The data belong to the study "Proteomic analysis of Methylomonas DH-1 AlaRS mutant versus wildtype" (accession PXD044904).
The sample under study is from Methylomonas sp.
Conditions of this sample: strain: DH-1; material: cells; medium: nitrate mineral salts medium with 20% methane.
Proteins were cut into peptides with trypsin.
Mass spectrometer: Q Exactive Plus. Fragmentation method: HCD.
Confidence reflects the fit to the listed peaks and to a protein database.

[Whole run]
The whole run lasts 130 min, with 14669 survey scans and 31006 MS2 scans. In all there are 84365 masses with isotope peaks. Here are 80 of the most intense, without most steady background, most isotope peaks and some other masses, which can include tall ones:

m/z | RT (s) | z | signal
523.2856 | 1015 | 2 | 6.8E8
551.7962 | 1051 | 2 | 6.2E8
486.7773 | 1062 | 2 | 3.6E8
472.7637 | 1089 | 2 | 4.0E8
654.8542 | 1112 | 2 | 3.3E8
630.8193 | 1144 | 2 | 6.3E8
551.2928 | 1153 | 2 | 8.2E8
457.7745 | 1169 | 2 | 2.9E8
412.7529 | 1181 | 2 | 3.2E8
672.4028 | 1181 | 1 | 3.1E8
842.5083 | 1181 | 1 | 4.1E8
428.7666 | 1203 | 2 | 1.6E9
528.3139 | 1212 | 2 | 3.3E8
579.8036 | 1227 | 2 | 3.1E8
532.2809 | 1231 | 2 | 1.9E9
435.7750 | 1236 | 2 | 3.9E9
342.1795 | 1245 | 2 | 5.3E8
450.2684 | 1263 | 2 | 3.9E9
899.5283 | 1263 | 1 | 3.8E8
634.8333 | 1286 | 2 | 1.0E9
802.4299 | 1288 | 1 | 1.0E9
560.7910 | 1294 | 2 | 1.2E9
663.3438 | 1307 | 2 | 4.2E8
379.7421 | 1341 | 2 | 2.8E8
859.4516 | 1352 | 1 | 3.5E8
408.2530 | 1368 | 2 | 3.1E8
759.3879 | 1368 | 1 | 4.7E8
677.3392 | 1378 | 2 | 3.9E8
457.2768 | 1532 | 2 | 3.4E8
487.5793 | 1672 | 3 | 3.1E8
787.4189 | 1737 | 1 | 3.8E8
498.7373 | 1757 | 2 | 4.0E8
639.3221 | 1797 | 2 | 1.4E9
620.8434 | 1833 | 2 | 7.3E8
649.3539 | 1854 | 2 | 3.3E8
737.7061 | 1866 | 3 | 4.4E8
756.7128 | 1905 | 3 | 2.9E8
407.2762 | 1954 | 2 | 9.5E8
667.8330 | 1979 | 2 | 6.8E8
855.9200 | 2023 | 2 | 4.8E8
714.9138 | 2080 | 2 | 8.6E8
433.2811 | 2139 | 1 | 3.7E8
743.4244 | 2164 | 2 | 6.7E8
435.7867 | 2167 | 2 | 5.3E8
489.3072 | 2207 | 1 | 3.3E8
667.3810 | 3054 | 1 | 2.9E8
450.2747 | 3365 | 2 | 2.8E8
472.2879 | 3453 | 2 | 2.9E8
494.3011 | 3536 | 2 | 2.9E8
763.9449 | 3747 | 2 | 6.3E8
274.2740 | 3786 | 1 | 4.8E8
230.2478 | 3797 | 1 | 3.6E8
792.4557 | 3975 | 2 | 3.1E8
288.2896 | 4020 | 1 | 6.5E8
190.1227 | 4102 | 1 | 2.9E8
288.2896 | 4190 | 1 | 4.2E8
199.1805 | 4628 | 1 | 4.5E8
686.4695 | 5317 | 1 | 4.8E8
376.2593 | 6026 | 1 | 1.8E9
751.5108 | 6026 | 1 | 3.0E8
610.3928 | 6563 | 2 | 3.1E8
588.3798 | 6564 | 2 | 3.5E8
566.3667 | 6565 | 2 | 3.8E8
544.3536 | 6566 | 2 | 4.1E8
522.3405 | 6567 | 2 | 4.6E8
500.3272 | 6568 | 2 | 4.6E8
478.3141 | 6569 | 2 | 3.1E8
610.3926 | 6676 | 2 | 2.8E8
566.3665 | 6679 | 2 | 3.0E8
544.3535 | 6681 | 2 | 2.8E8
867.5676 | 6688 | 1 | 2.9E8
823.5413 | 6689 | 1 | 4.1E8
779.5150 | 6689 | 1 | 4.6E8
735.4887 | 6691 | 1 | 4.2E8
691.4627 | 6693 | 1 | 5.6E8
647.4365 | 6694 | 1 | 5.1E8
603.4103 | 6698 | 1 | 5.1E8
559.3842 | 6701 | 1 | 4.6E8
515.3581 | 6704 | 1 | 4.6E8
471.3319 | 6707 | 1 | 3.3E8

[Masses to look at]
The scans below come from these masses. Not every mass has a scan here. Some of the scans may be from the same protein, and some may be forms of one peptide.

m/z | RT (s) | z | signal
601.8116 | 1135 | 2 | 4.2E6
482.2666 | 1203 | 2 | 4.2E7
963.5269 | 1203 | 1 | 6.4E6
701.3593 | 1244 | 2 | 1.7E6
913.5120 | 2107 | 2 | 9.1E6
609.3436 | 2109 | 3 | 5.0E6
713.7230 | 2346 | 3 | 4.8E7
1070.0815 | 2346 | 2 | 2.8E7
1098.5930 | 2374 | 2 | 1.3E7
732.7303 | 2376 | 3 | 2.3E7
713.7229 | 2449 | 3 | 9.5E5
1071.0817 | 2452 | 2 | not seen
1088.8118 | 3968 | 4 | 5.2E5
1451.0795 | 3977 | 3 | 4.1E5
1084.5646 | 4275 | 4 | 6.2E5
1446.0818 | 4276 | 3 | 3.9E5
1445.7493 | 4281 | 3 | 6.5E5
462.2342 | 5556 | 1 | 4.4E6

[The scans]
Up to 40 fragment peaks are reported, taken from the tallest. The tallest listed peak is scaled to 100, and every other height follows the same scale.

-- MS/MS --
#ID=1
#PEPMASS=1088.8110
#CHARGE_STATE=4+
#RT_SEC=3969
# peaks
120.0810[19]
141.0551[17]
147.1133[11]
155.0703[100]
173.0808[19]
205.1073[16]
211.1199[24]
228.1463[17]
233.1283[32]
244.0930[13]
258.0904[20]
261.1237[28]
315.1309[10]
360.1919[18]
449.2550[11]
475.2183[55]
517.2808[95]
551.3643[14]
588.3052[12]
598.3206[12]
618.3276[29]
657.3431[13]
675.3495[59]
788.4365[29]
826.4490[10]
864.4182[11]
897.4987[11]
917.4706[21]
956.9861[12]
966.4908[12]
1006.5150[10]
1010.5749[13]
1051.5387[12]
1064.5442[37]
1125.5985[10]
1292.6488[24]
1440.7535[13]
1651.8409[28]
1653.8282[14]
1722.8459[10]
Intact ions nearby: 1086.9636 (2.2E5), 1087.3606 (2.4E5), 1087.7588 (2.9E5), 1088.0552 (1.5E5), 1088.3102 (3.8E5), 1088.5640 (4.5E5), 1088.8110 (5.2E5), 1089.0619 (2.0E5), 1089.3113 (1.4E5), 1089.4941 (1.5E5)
Leading candidate: ARPLIQM(+15.99)ALDSLDFN(+0.98)QTVALADQVAPYVDIFEIGTPC(+57.02)IK picked at isotope +2
ID confidence: tentative, 45%
Next best: ARPLIQM(+15.99)ALDSLDFNQTVALADQVAPYVDIFEIGTPC(+57.02)IK picked at isotope +3, doubtful, 30%; ARPLIQM(+15.99)ALDSLDFNQ(+0.98)TVALADQVAPYVDIFEIGTPC(+57.02)IK picked at isotope +2, doubtful, 10%
Marked peaks for the first candidate: 147.11: y1; 517.28: y4; 618.33: y5; 675.35: y6; 788.44: y7; 917.47: y8; 1064.54: y9; 1292.65: y11; 1651.84: y14; 1722.85: y15; 228.15: b2; 551.36: b5; 826.45: b7; 897.50: b8; 449.26: b8 2+; 1010.57: b9; 1125.60: b10; 1440.75: b13; 966.49: b17 2+; 1051.54: b19 2+; 657.34: y6-H2O; 211.12: b2-NH3; 598.32: b11-NH3 2+; 233.13: internal-PY-CO; 244.09: internal-N(+0.98)Q; 258.09: internal-PC(+57.02); 261.12: internal-PY; 315.13: internal-ADQ; 360.19: internal-PYV; 475.22: internal-PYVD; 588.31: internal-PYVDI; 120.08: imm(F)

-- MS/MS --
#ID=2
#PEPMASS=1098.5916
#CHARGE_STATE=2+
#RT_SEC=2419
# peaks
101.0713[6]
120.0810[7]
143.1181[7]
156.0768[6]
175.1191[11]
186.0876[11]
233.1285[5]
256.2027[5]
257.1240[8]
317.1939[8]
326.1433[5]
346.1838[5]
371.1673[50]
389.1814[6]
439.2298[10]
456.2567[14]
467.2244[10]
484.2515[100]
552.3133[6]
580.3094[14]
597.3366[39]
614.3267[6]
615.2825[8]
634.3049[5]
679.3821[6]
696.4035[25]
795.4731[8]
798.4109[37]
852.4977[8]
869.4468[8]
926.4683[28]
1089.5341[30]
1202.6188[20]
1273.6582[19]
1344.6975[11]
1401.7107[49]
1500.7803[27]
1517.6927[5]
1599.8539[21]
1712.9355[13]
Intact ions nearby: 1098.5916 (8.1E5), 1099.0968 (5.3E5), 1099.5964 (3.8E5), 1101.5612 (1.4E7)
Leading candidate: (+57.02)-AGANIIVVGAAIYGAPSPAEAAR
ID confidence: leaning, 70%
Next best: anything else, doubtful, 30%
Marked peaks: 175.12: y1; 317.19: y3; 614.33: y6; 798.41: y8; 869.45: y9; 926.47: y10; 1089.53: y11; 1202.62: y12; 1273.66: y13; 1344.70: y14; 1401.71: y15; 1500.78: y16; 1599.85: y17; 1712.94: y18; 186.09: b2; 257.12: b3; 371.17: b4; 484.25: b5; 597.34: b6; 696.40: b7; 795.47: b8; 852.50: b9; 467.22: b5-NH3; 580.31: b6-NH3; 679.38: b7-NH3; 101.07: a1; 456.26: a5; 389.18: internal-YGAP

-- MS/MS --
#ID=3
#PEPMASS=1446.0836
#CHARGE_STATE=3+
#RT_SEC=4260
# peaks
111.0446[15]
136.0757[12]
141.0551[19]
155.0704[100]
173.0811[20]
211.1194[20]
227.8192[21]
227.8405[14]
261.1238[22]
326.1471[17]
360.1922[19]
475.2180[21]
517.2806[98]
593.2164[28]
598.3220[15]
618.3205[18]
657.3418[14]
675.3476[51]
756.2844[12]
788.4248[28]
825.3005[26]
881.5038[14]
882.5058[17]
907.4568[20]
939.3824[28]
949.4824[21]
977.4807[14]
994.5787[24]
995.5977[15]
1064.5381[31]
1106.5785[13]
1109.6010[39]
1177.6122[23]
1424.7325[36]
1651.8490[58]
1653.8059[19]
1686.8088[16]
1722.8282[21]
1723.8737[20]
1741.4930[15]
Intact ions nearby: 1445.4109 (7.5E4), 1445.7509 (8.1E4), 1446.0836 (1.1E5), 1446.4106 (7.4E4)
Leading candidate: ARPLIQMALDSLDFNQTVALADQVAPYVDIFEIGTPC(+57.02)IK picked at isotope +3
ID confidence: fairly confident, 90%
Next best: n/a
Marked peaks: 517.28: y4; 618.32: y5; 675.35: y6; 788.42: y7; 1064.54: y9; 1177.61: y10; 1651.85: y14; 1722.83: y15; 881.50: b8; 994.58: b9; 1109.60: b10; 1424.73: b13; 907.46: b16 2+; 657.34: y6-H2O; 211.12: b2-NH3; 949.48: b17-NH3 2+; 475.22: internal-PYVD; 136.08: imm(Y); 882.51: b8 iso1

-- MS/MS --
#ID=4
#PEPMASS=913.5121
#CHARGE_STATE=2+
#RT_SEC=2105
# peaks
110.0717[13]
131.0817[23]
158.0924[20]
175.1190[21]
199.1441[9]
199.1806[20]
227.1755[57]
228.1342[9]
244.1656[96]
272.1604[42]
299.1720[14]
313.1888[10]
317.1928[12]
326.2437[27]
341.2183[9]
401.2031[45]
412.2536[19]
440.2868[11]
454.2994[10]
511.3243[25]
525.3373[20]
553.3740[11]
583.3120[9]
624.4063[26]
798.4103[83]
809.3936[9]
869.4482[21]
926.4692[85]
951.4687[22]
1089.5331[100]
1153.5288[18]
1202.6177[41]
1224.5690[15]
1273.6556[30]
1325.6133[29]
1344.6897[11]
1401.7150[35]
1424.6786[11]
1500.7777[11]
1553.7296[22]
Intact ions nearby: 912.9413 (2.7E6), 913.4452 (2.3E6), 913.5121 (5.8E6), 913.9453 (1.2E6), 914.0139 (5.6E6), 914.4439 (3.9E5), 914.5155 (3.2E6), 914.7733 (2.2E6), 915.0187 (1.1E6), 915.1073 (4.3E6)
Leading candidate: IIVVGAAIYGAPSPAEAAR
ID confidence: confident, 99%
Next best: n/a
Marked peaks: 175.12: y1; 317.19: y3; 798.41: y8; 869.45: y9; 926.47: y10; 1089.53: y11; 1202.62: y12; 1273.66: y13; 1344.69: y14; 1401.72: y15; 1500.78: y16; 227.18: b2; 326.24: b3; 553.37: b6; 624.41: b7; 158.09: y1-NH3; 199.18: a2; 199.14: internal-VV; 228.13: internal-VGA; 299.17: internal-VGAA; 313.19: internal-GAAI

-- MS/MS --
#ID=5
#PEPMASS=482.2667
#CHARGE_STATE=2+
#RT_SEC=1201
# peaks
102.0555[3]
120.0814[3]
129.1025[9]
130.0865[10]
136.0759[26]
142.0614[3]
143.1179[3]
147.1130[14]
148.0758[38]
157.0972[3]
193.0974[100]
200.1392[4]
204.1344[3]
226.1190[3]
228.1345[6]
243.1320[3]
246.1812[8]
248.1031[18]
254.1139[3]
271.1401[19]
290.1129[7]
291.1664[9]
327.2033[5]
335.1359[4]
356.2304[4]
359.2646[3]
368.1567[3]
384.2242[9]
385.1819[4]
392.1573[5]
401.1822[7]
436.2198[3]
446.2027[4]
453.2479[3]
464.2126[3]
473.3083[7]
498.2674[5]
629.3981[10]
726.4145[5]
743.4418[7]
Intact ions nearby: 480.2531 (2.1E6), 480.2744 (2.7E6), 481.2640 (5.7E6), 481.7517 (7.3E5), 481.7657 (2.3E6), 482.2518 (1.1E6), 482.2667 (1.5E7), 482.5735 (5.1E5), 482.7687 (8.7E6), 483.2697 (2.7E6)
Leading candidate: (+57.02)-YNGVNLVK
ID confidence: fairly confident, 90%
Next best: n/a
Marked peaks: 147.11: y1; 246.18: y2; 359.26: y3; 473.31: y4; 629.40: y6; 743.44: y7; 335.14: b2; 392.16: b3; 129.10: y1-H2O; 130.09: y1-NH3; 726.41: y7-NH3; 193.10: a1; 157.10: internal-GV; 200.14: internal-NL-CO; 228.13: internal-NL; 271.14: internal-NGV; 327.20: internal-VNL; 384.22: internal-GVNL; 385.18: internal-NGVN; 136.08: imm(Y)

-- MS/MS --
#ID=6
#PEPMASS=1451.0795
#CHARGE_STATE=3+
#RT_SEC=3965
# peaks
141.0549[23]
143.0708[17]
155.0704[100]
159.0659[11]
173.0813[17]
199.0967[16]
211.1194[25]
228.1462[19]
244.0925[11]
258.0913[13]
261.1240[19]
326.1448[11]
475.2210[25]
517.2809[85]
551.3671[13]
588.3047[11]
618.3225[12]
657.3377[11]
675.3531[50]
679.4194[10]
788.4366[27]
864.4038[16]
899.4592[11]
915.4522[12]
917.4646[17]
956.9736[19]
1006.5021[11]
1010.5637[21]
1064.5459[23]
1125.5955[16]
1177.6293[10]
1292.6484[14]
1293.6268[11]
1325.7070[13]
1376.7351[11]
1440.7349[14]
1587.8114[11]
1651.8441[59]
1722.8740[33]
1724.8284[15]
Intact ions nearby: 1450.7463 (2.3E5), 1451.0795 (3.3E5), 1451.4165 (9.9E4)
Leading candidate: ARPLIQM(+15.99)ALDSLDFNQTVALADQVAPYVDIFEIGTPC(+57.02)IK picked at isotope +2
ID confidence: confident, 98%
Next best: n/a
Marked peaks: 517.28: y4; 618.32: y5; 675.35: y6; 788.44: y7; 917.46: y8; 1064.55: y9; 1177.63: y10; 1292.65: y11; 1651.84: y14; 1722.87: y15; 228.15: b2; 551.37: b5; 679.42: b6; 1010.56: b9; 1125.60: b10; 1325.71: b12; 1440.73: b13; 1587.81: b14; 915.45: b16 2+; 657.34: y6-H2O; 899.46: y8-H2O; 211.12: b2-NH3; 956.97: b17-H2O 2+; 1006.50: b18-H2O 2+; 244.09: internal-DQ; 258.09: internal-PC(+57.02); 261.12: internal-PY

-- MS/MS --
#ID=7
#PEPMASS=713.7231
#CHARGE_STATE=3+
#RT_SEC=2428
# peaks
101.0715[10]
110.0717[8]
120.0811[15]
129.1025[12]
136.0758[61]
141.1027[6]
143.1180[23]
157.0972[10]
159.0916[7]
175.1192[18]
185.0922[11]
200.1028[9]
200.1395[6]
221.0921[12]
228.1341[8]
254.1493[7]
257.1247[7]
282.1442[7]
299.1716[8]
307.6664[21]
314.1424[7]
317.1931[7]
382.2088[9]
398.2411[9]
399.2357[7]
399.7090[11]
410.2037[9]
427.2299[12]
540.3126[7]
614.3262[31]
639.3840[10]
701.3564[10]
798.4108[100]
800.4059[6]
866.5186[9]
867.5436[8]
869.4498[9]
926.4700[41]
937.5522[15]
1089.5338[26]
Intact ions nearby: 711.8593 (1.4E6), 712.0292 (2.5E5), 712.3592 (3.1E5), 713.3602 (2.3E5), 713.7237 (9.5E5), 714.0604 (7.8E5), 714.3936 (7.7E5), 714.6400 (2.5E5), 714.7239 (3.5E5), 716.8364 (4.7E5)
Relative to scan 4, the neutral mass is about 313.14 Da heavier. The peaks in common include scan 4's y1, y3, y8, y9, y10 and y11. Shifted by that mass: that scan's b2 to 540.31 (b6 here), b3 to 639.38 (b7 here), b7 to 937.55 (b11 here).
Leading candidate: AGANIIVVGAAIYGAPSPAEAAR
ID confidence: confident, 99%
Next best: n/a
Marked peaks: 175.12: y1; 317.19: y3; 614.33: y6; 307.67: y6 2+; 701.36: y7; 798.41: y8; 399.71: y8 2+; 869.45: y9; 926.47: y10; 1089.53: y11; 200.10: b3; 314.14: b4; 427.23: b5; 540.31: b6; 639.38: b7; 937.55: b11; 410.20: b5-NH3; 101.07: a2; 399.24: a5; 129.10: internal-VG-CO; 157.10: internal-VG; 185.09: internal-PS; 200.14: internal-NI-CO; 221.09: internal-YG; 228.13: internal-NI; 282.14: internal-PSP; 299.17: internal-ANI; 136.08: imm(Y)

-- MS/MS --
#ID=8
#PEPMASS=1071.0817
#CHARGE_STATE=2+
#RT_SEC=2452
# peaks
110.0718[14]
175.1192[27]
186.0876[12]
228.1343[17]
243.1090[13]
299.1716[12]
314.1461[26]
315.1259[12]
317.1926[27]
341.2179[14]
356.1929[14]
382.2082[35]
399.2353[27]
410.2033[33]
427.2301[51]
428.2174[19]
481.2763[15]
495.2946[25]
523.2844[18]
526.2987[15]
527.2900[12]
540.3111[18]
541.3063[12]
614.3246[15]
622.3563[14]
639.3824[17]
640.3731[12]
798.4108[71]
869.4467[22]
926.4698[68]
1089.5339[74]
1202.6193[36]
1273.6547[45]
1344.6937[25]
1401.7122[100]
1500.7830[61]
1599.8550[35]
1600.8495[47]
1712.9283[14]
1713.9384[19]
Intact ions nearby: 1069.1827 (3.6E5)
Leading candidate: AGANIIVVGAAIYGAPSPAEAAR picked at isotope +2
ID confidence: confident, 99%
Next best: n/a
Marked peaks: 175.12: y1; 317.19: y3; 614.32: y6; 798.41: y8; 869.45: y9; 926.47: y10; 1089.53: y11; 1202.62: y12; 1273.65: y13; 1344.69: y14; 1401.71: y15; 1500.78: y16; 1599.86: y17; 1712.93: y18; 314.15: b4; 427.23: b5; 540.31: b6; 639.38: b7; 410.20: b5-NH3; 523.28: b6-NH3; 622.36: b7-NH3; 399.24: a5; 186.09: internal-AN; 228.13: internal-NI; 243.11: internal-GAN; 299.17: internal-ANI; 341.22: internal-NII; 356.19: internal-GANI; 1600.85: y17 iso1; 1713.94: y18 iso1

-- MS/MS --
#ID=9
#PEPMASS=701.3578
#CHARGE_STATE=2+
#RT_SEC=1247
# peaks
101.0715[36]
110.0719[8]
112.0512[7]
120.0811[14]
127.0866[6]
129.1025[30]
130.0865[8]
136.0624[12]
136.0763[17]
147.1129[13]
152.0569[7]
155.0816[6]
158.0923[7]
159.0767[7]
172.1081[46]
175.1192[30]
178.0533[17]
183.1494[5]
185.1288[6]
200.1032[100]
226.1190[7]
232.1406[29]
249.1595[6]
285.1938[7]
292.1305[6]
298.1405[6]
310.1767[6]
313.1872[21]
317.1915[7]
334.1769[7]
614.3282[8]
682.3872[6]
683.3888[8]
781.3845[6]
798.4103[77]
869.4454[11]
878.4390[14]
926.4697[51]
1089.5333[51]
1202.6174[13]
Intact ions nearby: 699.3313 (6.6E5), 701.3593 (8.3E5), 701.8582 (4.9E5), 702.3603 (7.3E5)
Compared with scan 4, the neutral mass is about 424.31 Da lighter. The peaks in common include scan 4's y1, y3, y8, y9, y10, y11 and y12. Shifted by that mass: that scan's b7 to 200.10 (b3 here).
Leading candidate: GAAIYGAPSPAEAAR
ID confidence: confident, 99%
Next best: n/a
Marked peaks: 175.12: y1; 317.19: y3; 614.33: y6; 798.41: y8; 869.45: y9; 926.47: y10; 1089.53: y11; 1202.62: y12; 200.10: b3; 313.19: b4; 158.09: y1-NH3; 781.38: y8-NH3; 101.07: a2; 172.11: a3; 285.19: a4; 185.13: internal-AI; 226.12: internal-GAP; 292.13: internal-YGA; 298.14: internal-PAE; 334.18: internal-IYG; 136.08: imm(Y)

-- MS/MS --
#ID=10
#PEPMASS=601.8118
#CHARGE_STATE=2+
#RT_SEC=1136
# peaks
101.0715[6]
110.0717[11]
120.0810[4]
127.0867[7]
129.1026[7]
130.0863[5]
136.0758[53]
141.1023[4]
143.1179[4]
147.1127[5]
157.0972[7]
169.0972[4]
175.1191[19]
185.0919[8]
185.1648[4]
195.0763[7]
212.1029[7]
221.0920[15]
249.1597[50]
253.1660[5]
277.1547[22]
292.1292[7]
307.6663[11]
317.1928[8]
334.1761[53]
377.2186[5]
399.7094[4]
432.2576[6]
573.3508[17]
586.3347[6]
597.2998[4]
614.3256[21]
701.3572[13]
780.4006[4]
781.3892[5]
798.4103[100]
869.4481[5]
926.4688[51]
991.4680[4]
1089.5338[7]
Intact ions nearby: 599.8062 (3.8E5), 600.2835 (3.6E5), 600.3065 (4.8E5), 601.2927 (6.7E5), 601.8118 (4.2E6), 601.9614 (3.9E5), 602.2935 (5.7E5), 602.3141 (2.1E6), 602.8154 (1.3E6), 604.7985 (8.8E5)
Relative to scan 9, this peptide measures about 199.09 Da lighter. Recurring here: that scan's y1, y3, y6, y8, y9, y10 and y11.
Leading candidate: IYGAPSPAEAAR
ID confidence: confident, 99%
Next best: n/a
Marked peaks: 175.12: y1; 317.19: y3; 614.33: y6; 307.67: y6 2+; 701.36: y7; 798.41: y8; 399.71: y8 2+; 869.45: y9; 926.47: y10; 1089.53: y11; 277.15: b2; 334.18: b3; 597.30: y6-NH3; 780.40: y8-H2O; 781.39: y8-NH3; 249.16: a2; 141.10: internal-AP-CO; 157.10: internal-PS-CO; 169.10: internal-AP; 185.09: internal-PS; 221.09: internal-YG; 292.13: internal-YGA; 136.08: imm(Y)

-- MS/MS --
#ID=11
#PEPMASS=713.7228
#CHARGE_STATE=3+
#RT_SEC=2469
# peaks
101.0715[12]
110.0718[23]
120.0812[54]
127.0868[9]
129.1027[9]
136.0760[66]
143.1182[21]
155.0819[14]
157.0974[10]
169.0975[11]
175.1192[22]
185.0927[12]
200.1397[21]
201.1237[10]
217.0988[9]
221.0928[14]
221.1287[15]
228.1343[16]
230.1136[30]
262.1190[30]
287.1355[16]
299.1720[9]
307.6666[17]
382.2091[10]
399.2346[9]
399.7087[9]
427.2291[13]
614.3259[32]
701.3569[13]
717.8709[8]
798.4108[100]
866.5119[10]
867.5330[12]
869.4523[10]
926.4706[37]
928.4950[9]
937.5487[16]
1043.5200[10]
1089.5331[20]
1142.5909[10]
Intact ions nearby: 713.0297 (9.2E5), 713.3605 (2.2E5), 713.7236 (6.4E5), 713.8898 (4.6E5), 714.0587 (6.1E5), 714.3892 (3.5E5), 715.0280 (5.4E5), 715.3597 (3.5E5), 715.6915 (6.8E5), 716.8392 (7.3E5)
Same precursor as scan 7. Shared peaks include scan 7's y6, y6 2+, y7, y8, y8 2+, y9, y10 and y11.
Leading candidate: AGANIIVVGAAIYGAPSPAEAAR
ID confidence: fairly confident, 90%
Next best: n/a
Marked peaks: 175.12: y1; 614.33: y6; 307.67: y6 2+; 701.36: y7; 798.41: y8; 399.71: y8 2+; 869.45: y9; 926.47: y10; 1089.53: y11; 427.23: b5; 866.51: b10; 937.55: b11; 101.07: a2; 399.23: a5; 129.10: internal-VG-CO; 157.10: internal-VG; 169.10: internal-AP; 185.09: internal-PS; 200.14: internal-NI-CO; 221.09: internal-YG; 228.13: internal-NI; 299.17: internal-ANI; 136.08: imm(Y)

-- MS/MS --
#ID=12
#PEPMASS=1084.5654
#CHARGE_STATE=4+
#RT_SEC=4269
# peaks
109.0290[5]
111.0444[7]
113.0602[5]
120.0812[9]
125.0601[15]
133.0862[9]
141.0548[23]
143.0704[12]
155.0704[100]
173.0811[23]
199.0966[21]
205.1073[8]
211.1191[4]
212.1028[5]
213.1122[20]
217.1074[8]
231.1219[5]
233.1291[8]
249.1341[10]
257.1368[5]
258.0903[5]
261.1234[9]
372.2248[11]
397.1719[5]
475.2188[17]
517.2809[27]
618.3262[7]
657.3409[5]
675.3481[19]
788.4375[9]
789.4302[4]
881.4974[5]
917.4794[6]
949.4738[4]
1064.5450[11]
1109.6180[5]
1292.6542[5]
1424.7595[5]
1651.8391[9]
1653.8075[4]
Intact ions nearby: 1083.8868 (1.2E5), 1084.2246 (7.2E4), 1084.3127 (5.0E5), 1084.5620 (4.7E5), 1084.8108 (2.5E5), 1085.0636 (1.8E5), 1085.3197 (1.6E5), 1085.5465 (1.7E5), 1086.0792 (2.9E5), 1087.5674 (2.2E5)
Leading candidate: ARPLIQMALDSLDFNQTVALADQVAPYVDIFEIGTPC(+57.02)IK picked at isotope +2
ID confidence: leaning, 70%
Next best: ARPLIQMALDSLDFDQTVALADKVAPYVDIFEIGTPC(+57.02)IK picked at isotope +1, doubtful, 20%; anything else, doubtful, 10%
Marked peaks for the first candidate: 517.28: y4; 618.33: y5; 675.35: y6; 788.44: y7; 917.48: y8; 1064.55: y9; 1292.65: y11; 1651.84: y14; 881.50: b8; 1109.62: b10; 1424.76: b13; 657.34: y6-H2O; 211.12: b2-NH3; 949.47: b17-NH3 2+; 475.22: internal-PYVD; 120.08: imm(F)

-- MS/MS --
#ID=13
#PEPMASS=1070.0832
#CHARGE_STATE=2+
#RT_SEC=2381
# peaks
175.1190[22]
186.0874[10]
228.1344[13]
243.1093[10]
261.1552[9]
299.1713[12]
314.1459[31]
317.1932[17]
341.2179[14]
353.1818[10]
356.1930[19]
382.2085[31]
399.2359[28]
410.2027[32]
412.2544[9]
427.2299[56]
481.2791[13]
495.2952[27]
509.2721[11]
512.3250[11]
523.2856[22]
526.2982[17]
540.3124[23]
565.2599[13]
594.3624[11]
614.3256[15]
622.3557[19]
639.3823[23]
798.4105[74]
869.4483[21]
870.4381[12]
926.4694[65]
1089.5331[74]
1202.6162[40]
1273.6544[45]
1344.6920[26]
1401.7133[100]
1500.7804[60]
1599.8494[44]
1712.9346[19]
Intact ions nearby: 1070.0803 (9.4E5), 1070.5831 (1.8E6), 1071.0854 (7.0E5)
The same neutral mass as scan 7, at another charge. The peaks in common include that scan's b7, y1, y3, y6, y8, y9, y10 and y11.
Leading candidate: AGANIIVVGAAIYGAPSPAEAAR
ID confidence: confident, 99%
Next best: n/a
Marked peaks: 175.12: y1; 317.19: y3; 614.33: y6; 798.41: y8; 869.45: y9; 926.47: y10; 1089.53: y11; 1202.62: y12; 1273.65: y13; 1344.69: y14; 1401.71: y15; 1500.78: y16; 1599.85: y17; 1712.93: y18; 314.15: b4; 427.23: b5; 540.31: b6; 639.38: b7; 410.20: b5-NH3; 523.29: b6-NH3; 622.36: b7-NH3; 399.24: a5; 186.09: internal-AN; 228.13: internal-NI; 243.11: internal-GAN; 299.17: internal-ANI; 341.22: internal-NII; 353.18: internal-APSP; 356.19: internal-GANI; 412.25: internal-ANII

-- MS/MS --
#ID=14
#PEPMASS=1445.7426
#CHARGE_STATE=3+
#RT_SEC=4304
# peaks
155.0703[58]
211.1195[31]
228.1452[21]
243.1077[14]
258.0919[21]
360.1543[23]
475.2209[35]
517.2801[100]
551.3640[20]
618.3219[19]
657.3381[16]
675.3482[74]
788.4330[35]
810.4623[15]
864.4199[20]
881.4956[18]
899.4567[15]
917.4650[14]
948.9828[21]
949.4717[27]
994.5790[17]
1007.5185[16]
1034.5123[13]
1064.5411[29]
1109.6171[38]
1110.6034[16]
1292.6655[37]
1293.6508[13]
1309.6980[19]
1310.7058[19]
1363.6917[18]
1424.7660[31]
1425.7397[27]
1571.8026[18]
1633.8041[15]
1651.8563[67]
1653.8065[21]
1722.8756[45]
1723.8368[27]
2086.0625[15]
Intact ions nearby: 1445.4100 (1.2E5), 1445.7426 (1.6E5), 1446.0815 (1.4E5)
Leading candidate: ARPLIQMALDSLDFN(+0.98)QTVALADQVAPYVDIFEIGTPC(+57.02)IK picked at isotope +1
ID confidence: tentative, 50%
Next best: ARPLIQMALDSLDFNQ(+0.98)TVALADQVAPYVDIFEIGTPC(+57.02)IK picked at isotope +1, doubtful, 15%; ARPLIQMALDSLDFNQTVALADQ(+0.98)VAPYVDIFEIGTPC(+57.02)IK picked at isotope +1, doubtful, 10%; ARPLIQMALDSLDFNQTVALADQVAPYVDIFEIGTPC(+57.02)IK picked at isotope +2, doubtful, 10%
Marked peaks for the first candidate: 517.28: y4; 618.32: y5; 675.35: y6; 788.43: y7; 917.47: y8; 1064.54: y9; 1292.67: y11; 1651.86: y14; 1722.88: y15; 228.15: b2; 551.36: b5; 810.46: b7; 881.50: b8; 994.58: b9; 1109.62: b10; 1424.77: b13; 1571.80: b14; 2086.06: b19; 657.34: y6-H2O; 899.46: y8-H2O; 1633.80: y14-H2O; 211.12: b2-NH3; 949.47: b17-H2O 2+; 1034.51: b19-H2O 2+; 258.09: internal-PC(+57.02); 475.22: internal-PYVD

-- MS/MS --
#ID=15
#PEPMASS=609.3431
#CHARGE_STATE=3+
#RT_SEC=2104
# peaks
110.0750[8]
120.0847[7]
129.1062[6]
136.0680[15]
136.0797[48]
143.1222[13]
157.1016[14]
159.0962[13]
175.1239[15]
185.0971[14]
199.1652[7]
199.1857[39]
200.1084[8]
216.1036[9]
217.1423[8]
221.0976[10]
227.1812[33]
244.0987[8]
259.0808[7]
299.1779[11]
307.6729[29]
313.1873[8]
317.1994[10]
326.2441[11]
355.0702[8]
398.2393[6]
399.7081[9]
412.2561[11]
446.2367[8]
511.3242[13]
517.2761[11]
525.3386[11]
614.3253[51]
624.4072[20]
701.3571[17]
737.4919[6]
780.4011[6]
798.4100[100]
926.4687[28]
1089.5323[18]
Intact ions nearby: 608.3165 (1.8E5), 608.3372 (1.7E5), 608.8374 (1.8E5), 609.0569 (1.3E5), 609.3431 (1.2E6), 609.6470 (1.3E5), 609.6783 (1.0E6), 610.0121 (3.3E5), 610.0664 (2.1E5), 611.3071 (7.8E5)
The same neutral mass as scan 4, at another charge and at about the same time. The peaks in common include scan 4's b3, b7, y8, y10 and y11.
Leading candidate: IIVVGAAIYGAPSPAEAAR
ID confidence: confident, 99%
Next best: n/a
Marked peaks: 446.24: y4; 517.28: y5; 614.33: y6; 701.36: y7; 798.41: y8; 399.71: y8 2+; 926.47: y10; 1089.53: y11; 326.24: b3; 624.41: b7; 737.49: b8; 780.40: y8-H2O; 313.19: internal-GAAI

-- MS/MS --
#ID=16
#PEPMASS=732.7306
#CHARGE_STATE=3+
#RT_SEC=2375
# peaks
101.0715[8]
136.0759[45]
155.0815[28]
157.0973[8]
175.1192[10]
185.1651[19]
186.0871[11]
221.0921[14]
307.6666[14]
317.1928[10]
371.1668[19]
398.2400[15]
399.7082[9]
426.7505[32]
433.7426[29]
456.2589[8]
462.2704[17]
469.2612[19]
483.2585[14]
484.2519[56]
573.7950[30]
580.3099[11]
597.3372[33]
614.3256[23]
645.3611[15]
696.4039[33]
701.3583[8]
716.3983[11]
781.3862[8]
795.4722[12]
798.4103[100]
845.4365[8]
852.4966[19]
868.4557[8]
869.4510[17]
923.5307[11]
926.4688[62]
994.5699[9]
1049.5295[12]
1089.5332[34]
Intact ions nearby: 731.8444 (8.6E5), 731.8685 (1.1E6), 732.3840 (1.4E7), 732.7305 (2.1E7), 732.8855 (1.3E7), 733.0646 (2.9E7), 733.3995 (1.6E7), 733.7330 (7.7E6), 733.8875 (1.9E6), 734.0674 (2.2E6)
Against scan 13, this peptide measures about 57.02 Da heavier. Shared peaks include that scan's y1, y3, y6, y8, y9, y10 and y11. Moved by the same mass: that scan's b4 to 371.17, b5 to 484.25, b6 to 597.34, b7 to 696.40.
Leading candidate: (+57.02)-AGANIIVVGAAIYGAPSPAEAAR
ID confidence: leaning, 70%
Next best: anything else, doubtful, 30%
Marked peaks: 175.12: y1; 317.19: y3; 614.33: y6; 307.67: y6 2+; 701.36: y7; 798.41: y8; 399.71: y8 2+; 869.45: y9; 926.47: y10; 1089.53: y11; 186.09: b2; 371.17: b4; 484.25: b5; 597.34: b6; 696.40: b7; 795.47: b8; 852.50: b9; 923.53: b10; 994.57: b11; 781.39: y8-NH3; 580.31: b6-NH3; 101.07: a1; 456.26: a5; 157.10: internal-VG; 221.09: internal-YG; 136.08: imm(Y)

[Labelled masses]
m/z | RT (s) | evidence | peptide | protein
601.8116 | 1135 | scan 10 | IYGAPSPAEAAR | a variant or close relative of 3-hexulose-6-phosphate synthase (A0A177MZG5)
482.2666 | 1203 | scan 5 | (+57.02)-YNGVNLVK | a variant or close relative of 3-hexulose-6-phosphate synthase (A0A177MZG5)
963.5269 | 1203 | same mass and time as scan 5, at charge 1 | (+57.02)-YNGVNLVK | a variant or close relative of 3-hexulose-6-phosphate synthase (A0A177MZG5)
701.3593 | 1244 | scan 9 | GAAIYGAPSPAEAAR | a variant or close relative of 3-hexulose-6-phosphate synthase (A0A177MZG5)
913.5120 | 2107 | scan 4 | IIVVGAAIYGAPSPAEAAR | a variant or close relative of 3-hexulose-6-phosphate synthase (A0A177MZG5)
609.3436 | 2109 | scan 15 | IIVVGAAIYGAPSPAEAAR | a variant or close relative of 3-hexulose-6-phosphate synthase (A0A177MZG5)
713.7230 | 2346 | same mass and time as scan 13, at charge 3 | AGANIIVVGAAIYGAPSPAEAAR | a variant or close relative of 3-hexulose-6-phosphate synthase (A0A177MZG5)
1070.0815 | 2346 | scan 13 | AGANIIVVGAAIYGAPSPAEAAR | a variant or close relative of 3-hexulose-6-phosphate synthase (A0A177MZG5)
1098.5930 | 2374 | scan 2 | (+57.02)-AGANIIVVGAAIYGAPSPAEAAR (uncertain) | a variant or close relative of 3-hexulose-6-phosphate synthase (A0A177MZG5), if the peptide is right
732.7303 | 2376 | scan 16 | (+57.02)-AGANIIVVGAAIYGAPSPAEAAR (uncertain) | a variant or close relative of 3-hexulose-6-phosphate synthase (A0A177MZG5), if the peptide is right
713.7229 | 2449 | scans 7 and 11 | AGANIIVVGAAIYGAPSPAEAAR | a variant or close relative of 3-hexulose-6-phosphate synthase (A0A177MZG5)
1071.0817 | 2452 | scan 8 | AGANIIVVGAAIYGAPSPAEAAR picked at isotope +2 | a variant or close relative of 3-hexulose-6-phosphate synthase (A0A177MZG5)
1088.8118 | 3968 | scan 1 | ARPLIQM(+15.99)ALDSLDFN(+0.98)QTVALADQVAPYVDIFEIGTPC(+57.02)IK picked at isotope +2 (uncertain) | a variant or close relative of 3-hexulose-6-phosphate synthase (A0A177MZG5)
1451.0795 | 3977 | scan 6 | ARPLIQM(+15.99)ALDSLDFNQTVALADQVAPYVDIFEIGTPC(+57.02)IK picked at isotope +2 | a variant or close relative of 3-hexulose-6-phosphate synthase (A0A177MZG5)
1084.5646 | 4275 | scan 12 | ARPLIQMALDSLDFNQTVALADQVAPYVDIFEIGTPC(+57.02)IK picked at isotope +2 (uncertain) | a variant or close relative of 3-hexulose-6-phosphate synthase (A0A177MZG5), if the peptide is right
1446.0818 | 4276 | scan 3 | ARPLIQMALDSLDFNQTVALADQVAPYVDIFEIGTPC(+57.02)IK picked at isotope +3 | a variant or close relative of 3-hexulose-6-phosphate synthase (A0A177MZG5)
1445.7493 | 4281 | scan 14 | ARPLIQMALDSLDFN(+0.98)QTVALADQVAPYVDIFEIGTPC(+57.02)IK picked at isotope +1 (uncertain) | a variant or close relative of 3-hexulose-6-phosphate synthase (A0A177MZG5)
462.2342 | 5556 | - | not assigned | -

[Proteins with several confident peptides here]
- Scans 1, 3, 4, 5, 6, 7, 8, 9, 10, 11, 13, 14 and 15: 6 peptides of 3-hexulose-6-phosphate synthase (A1356_20700, A0A177MZG5, Methylomonas koyamae) or of its close relatives. Scans 2, 12 and 16 may belong here too.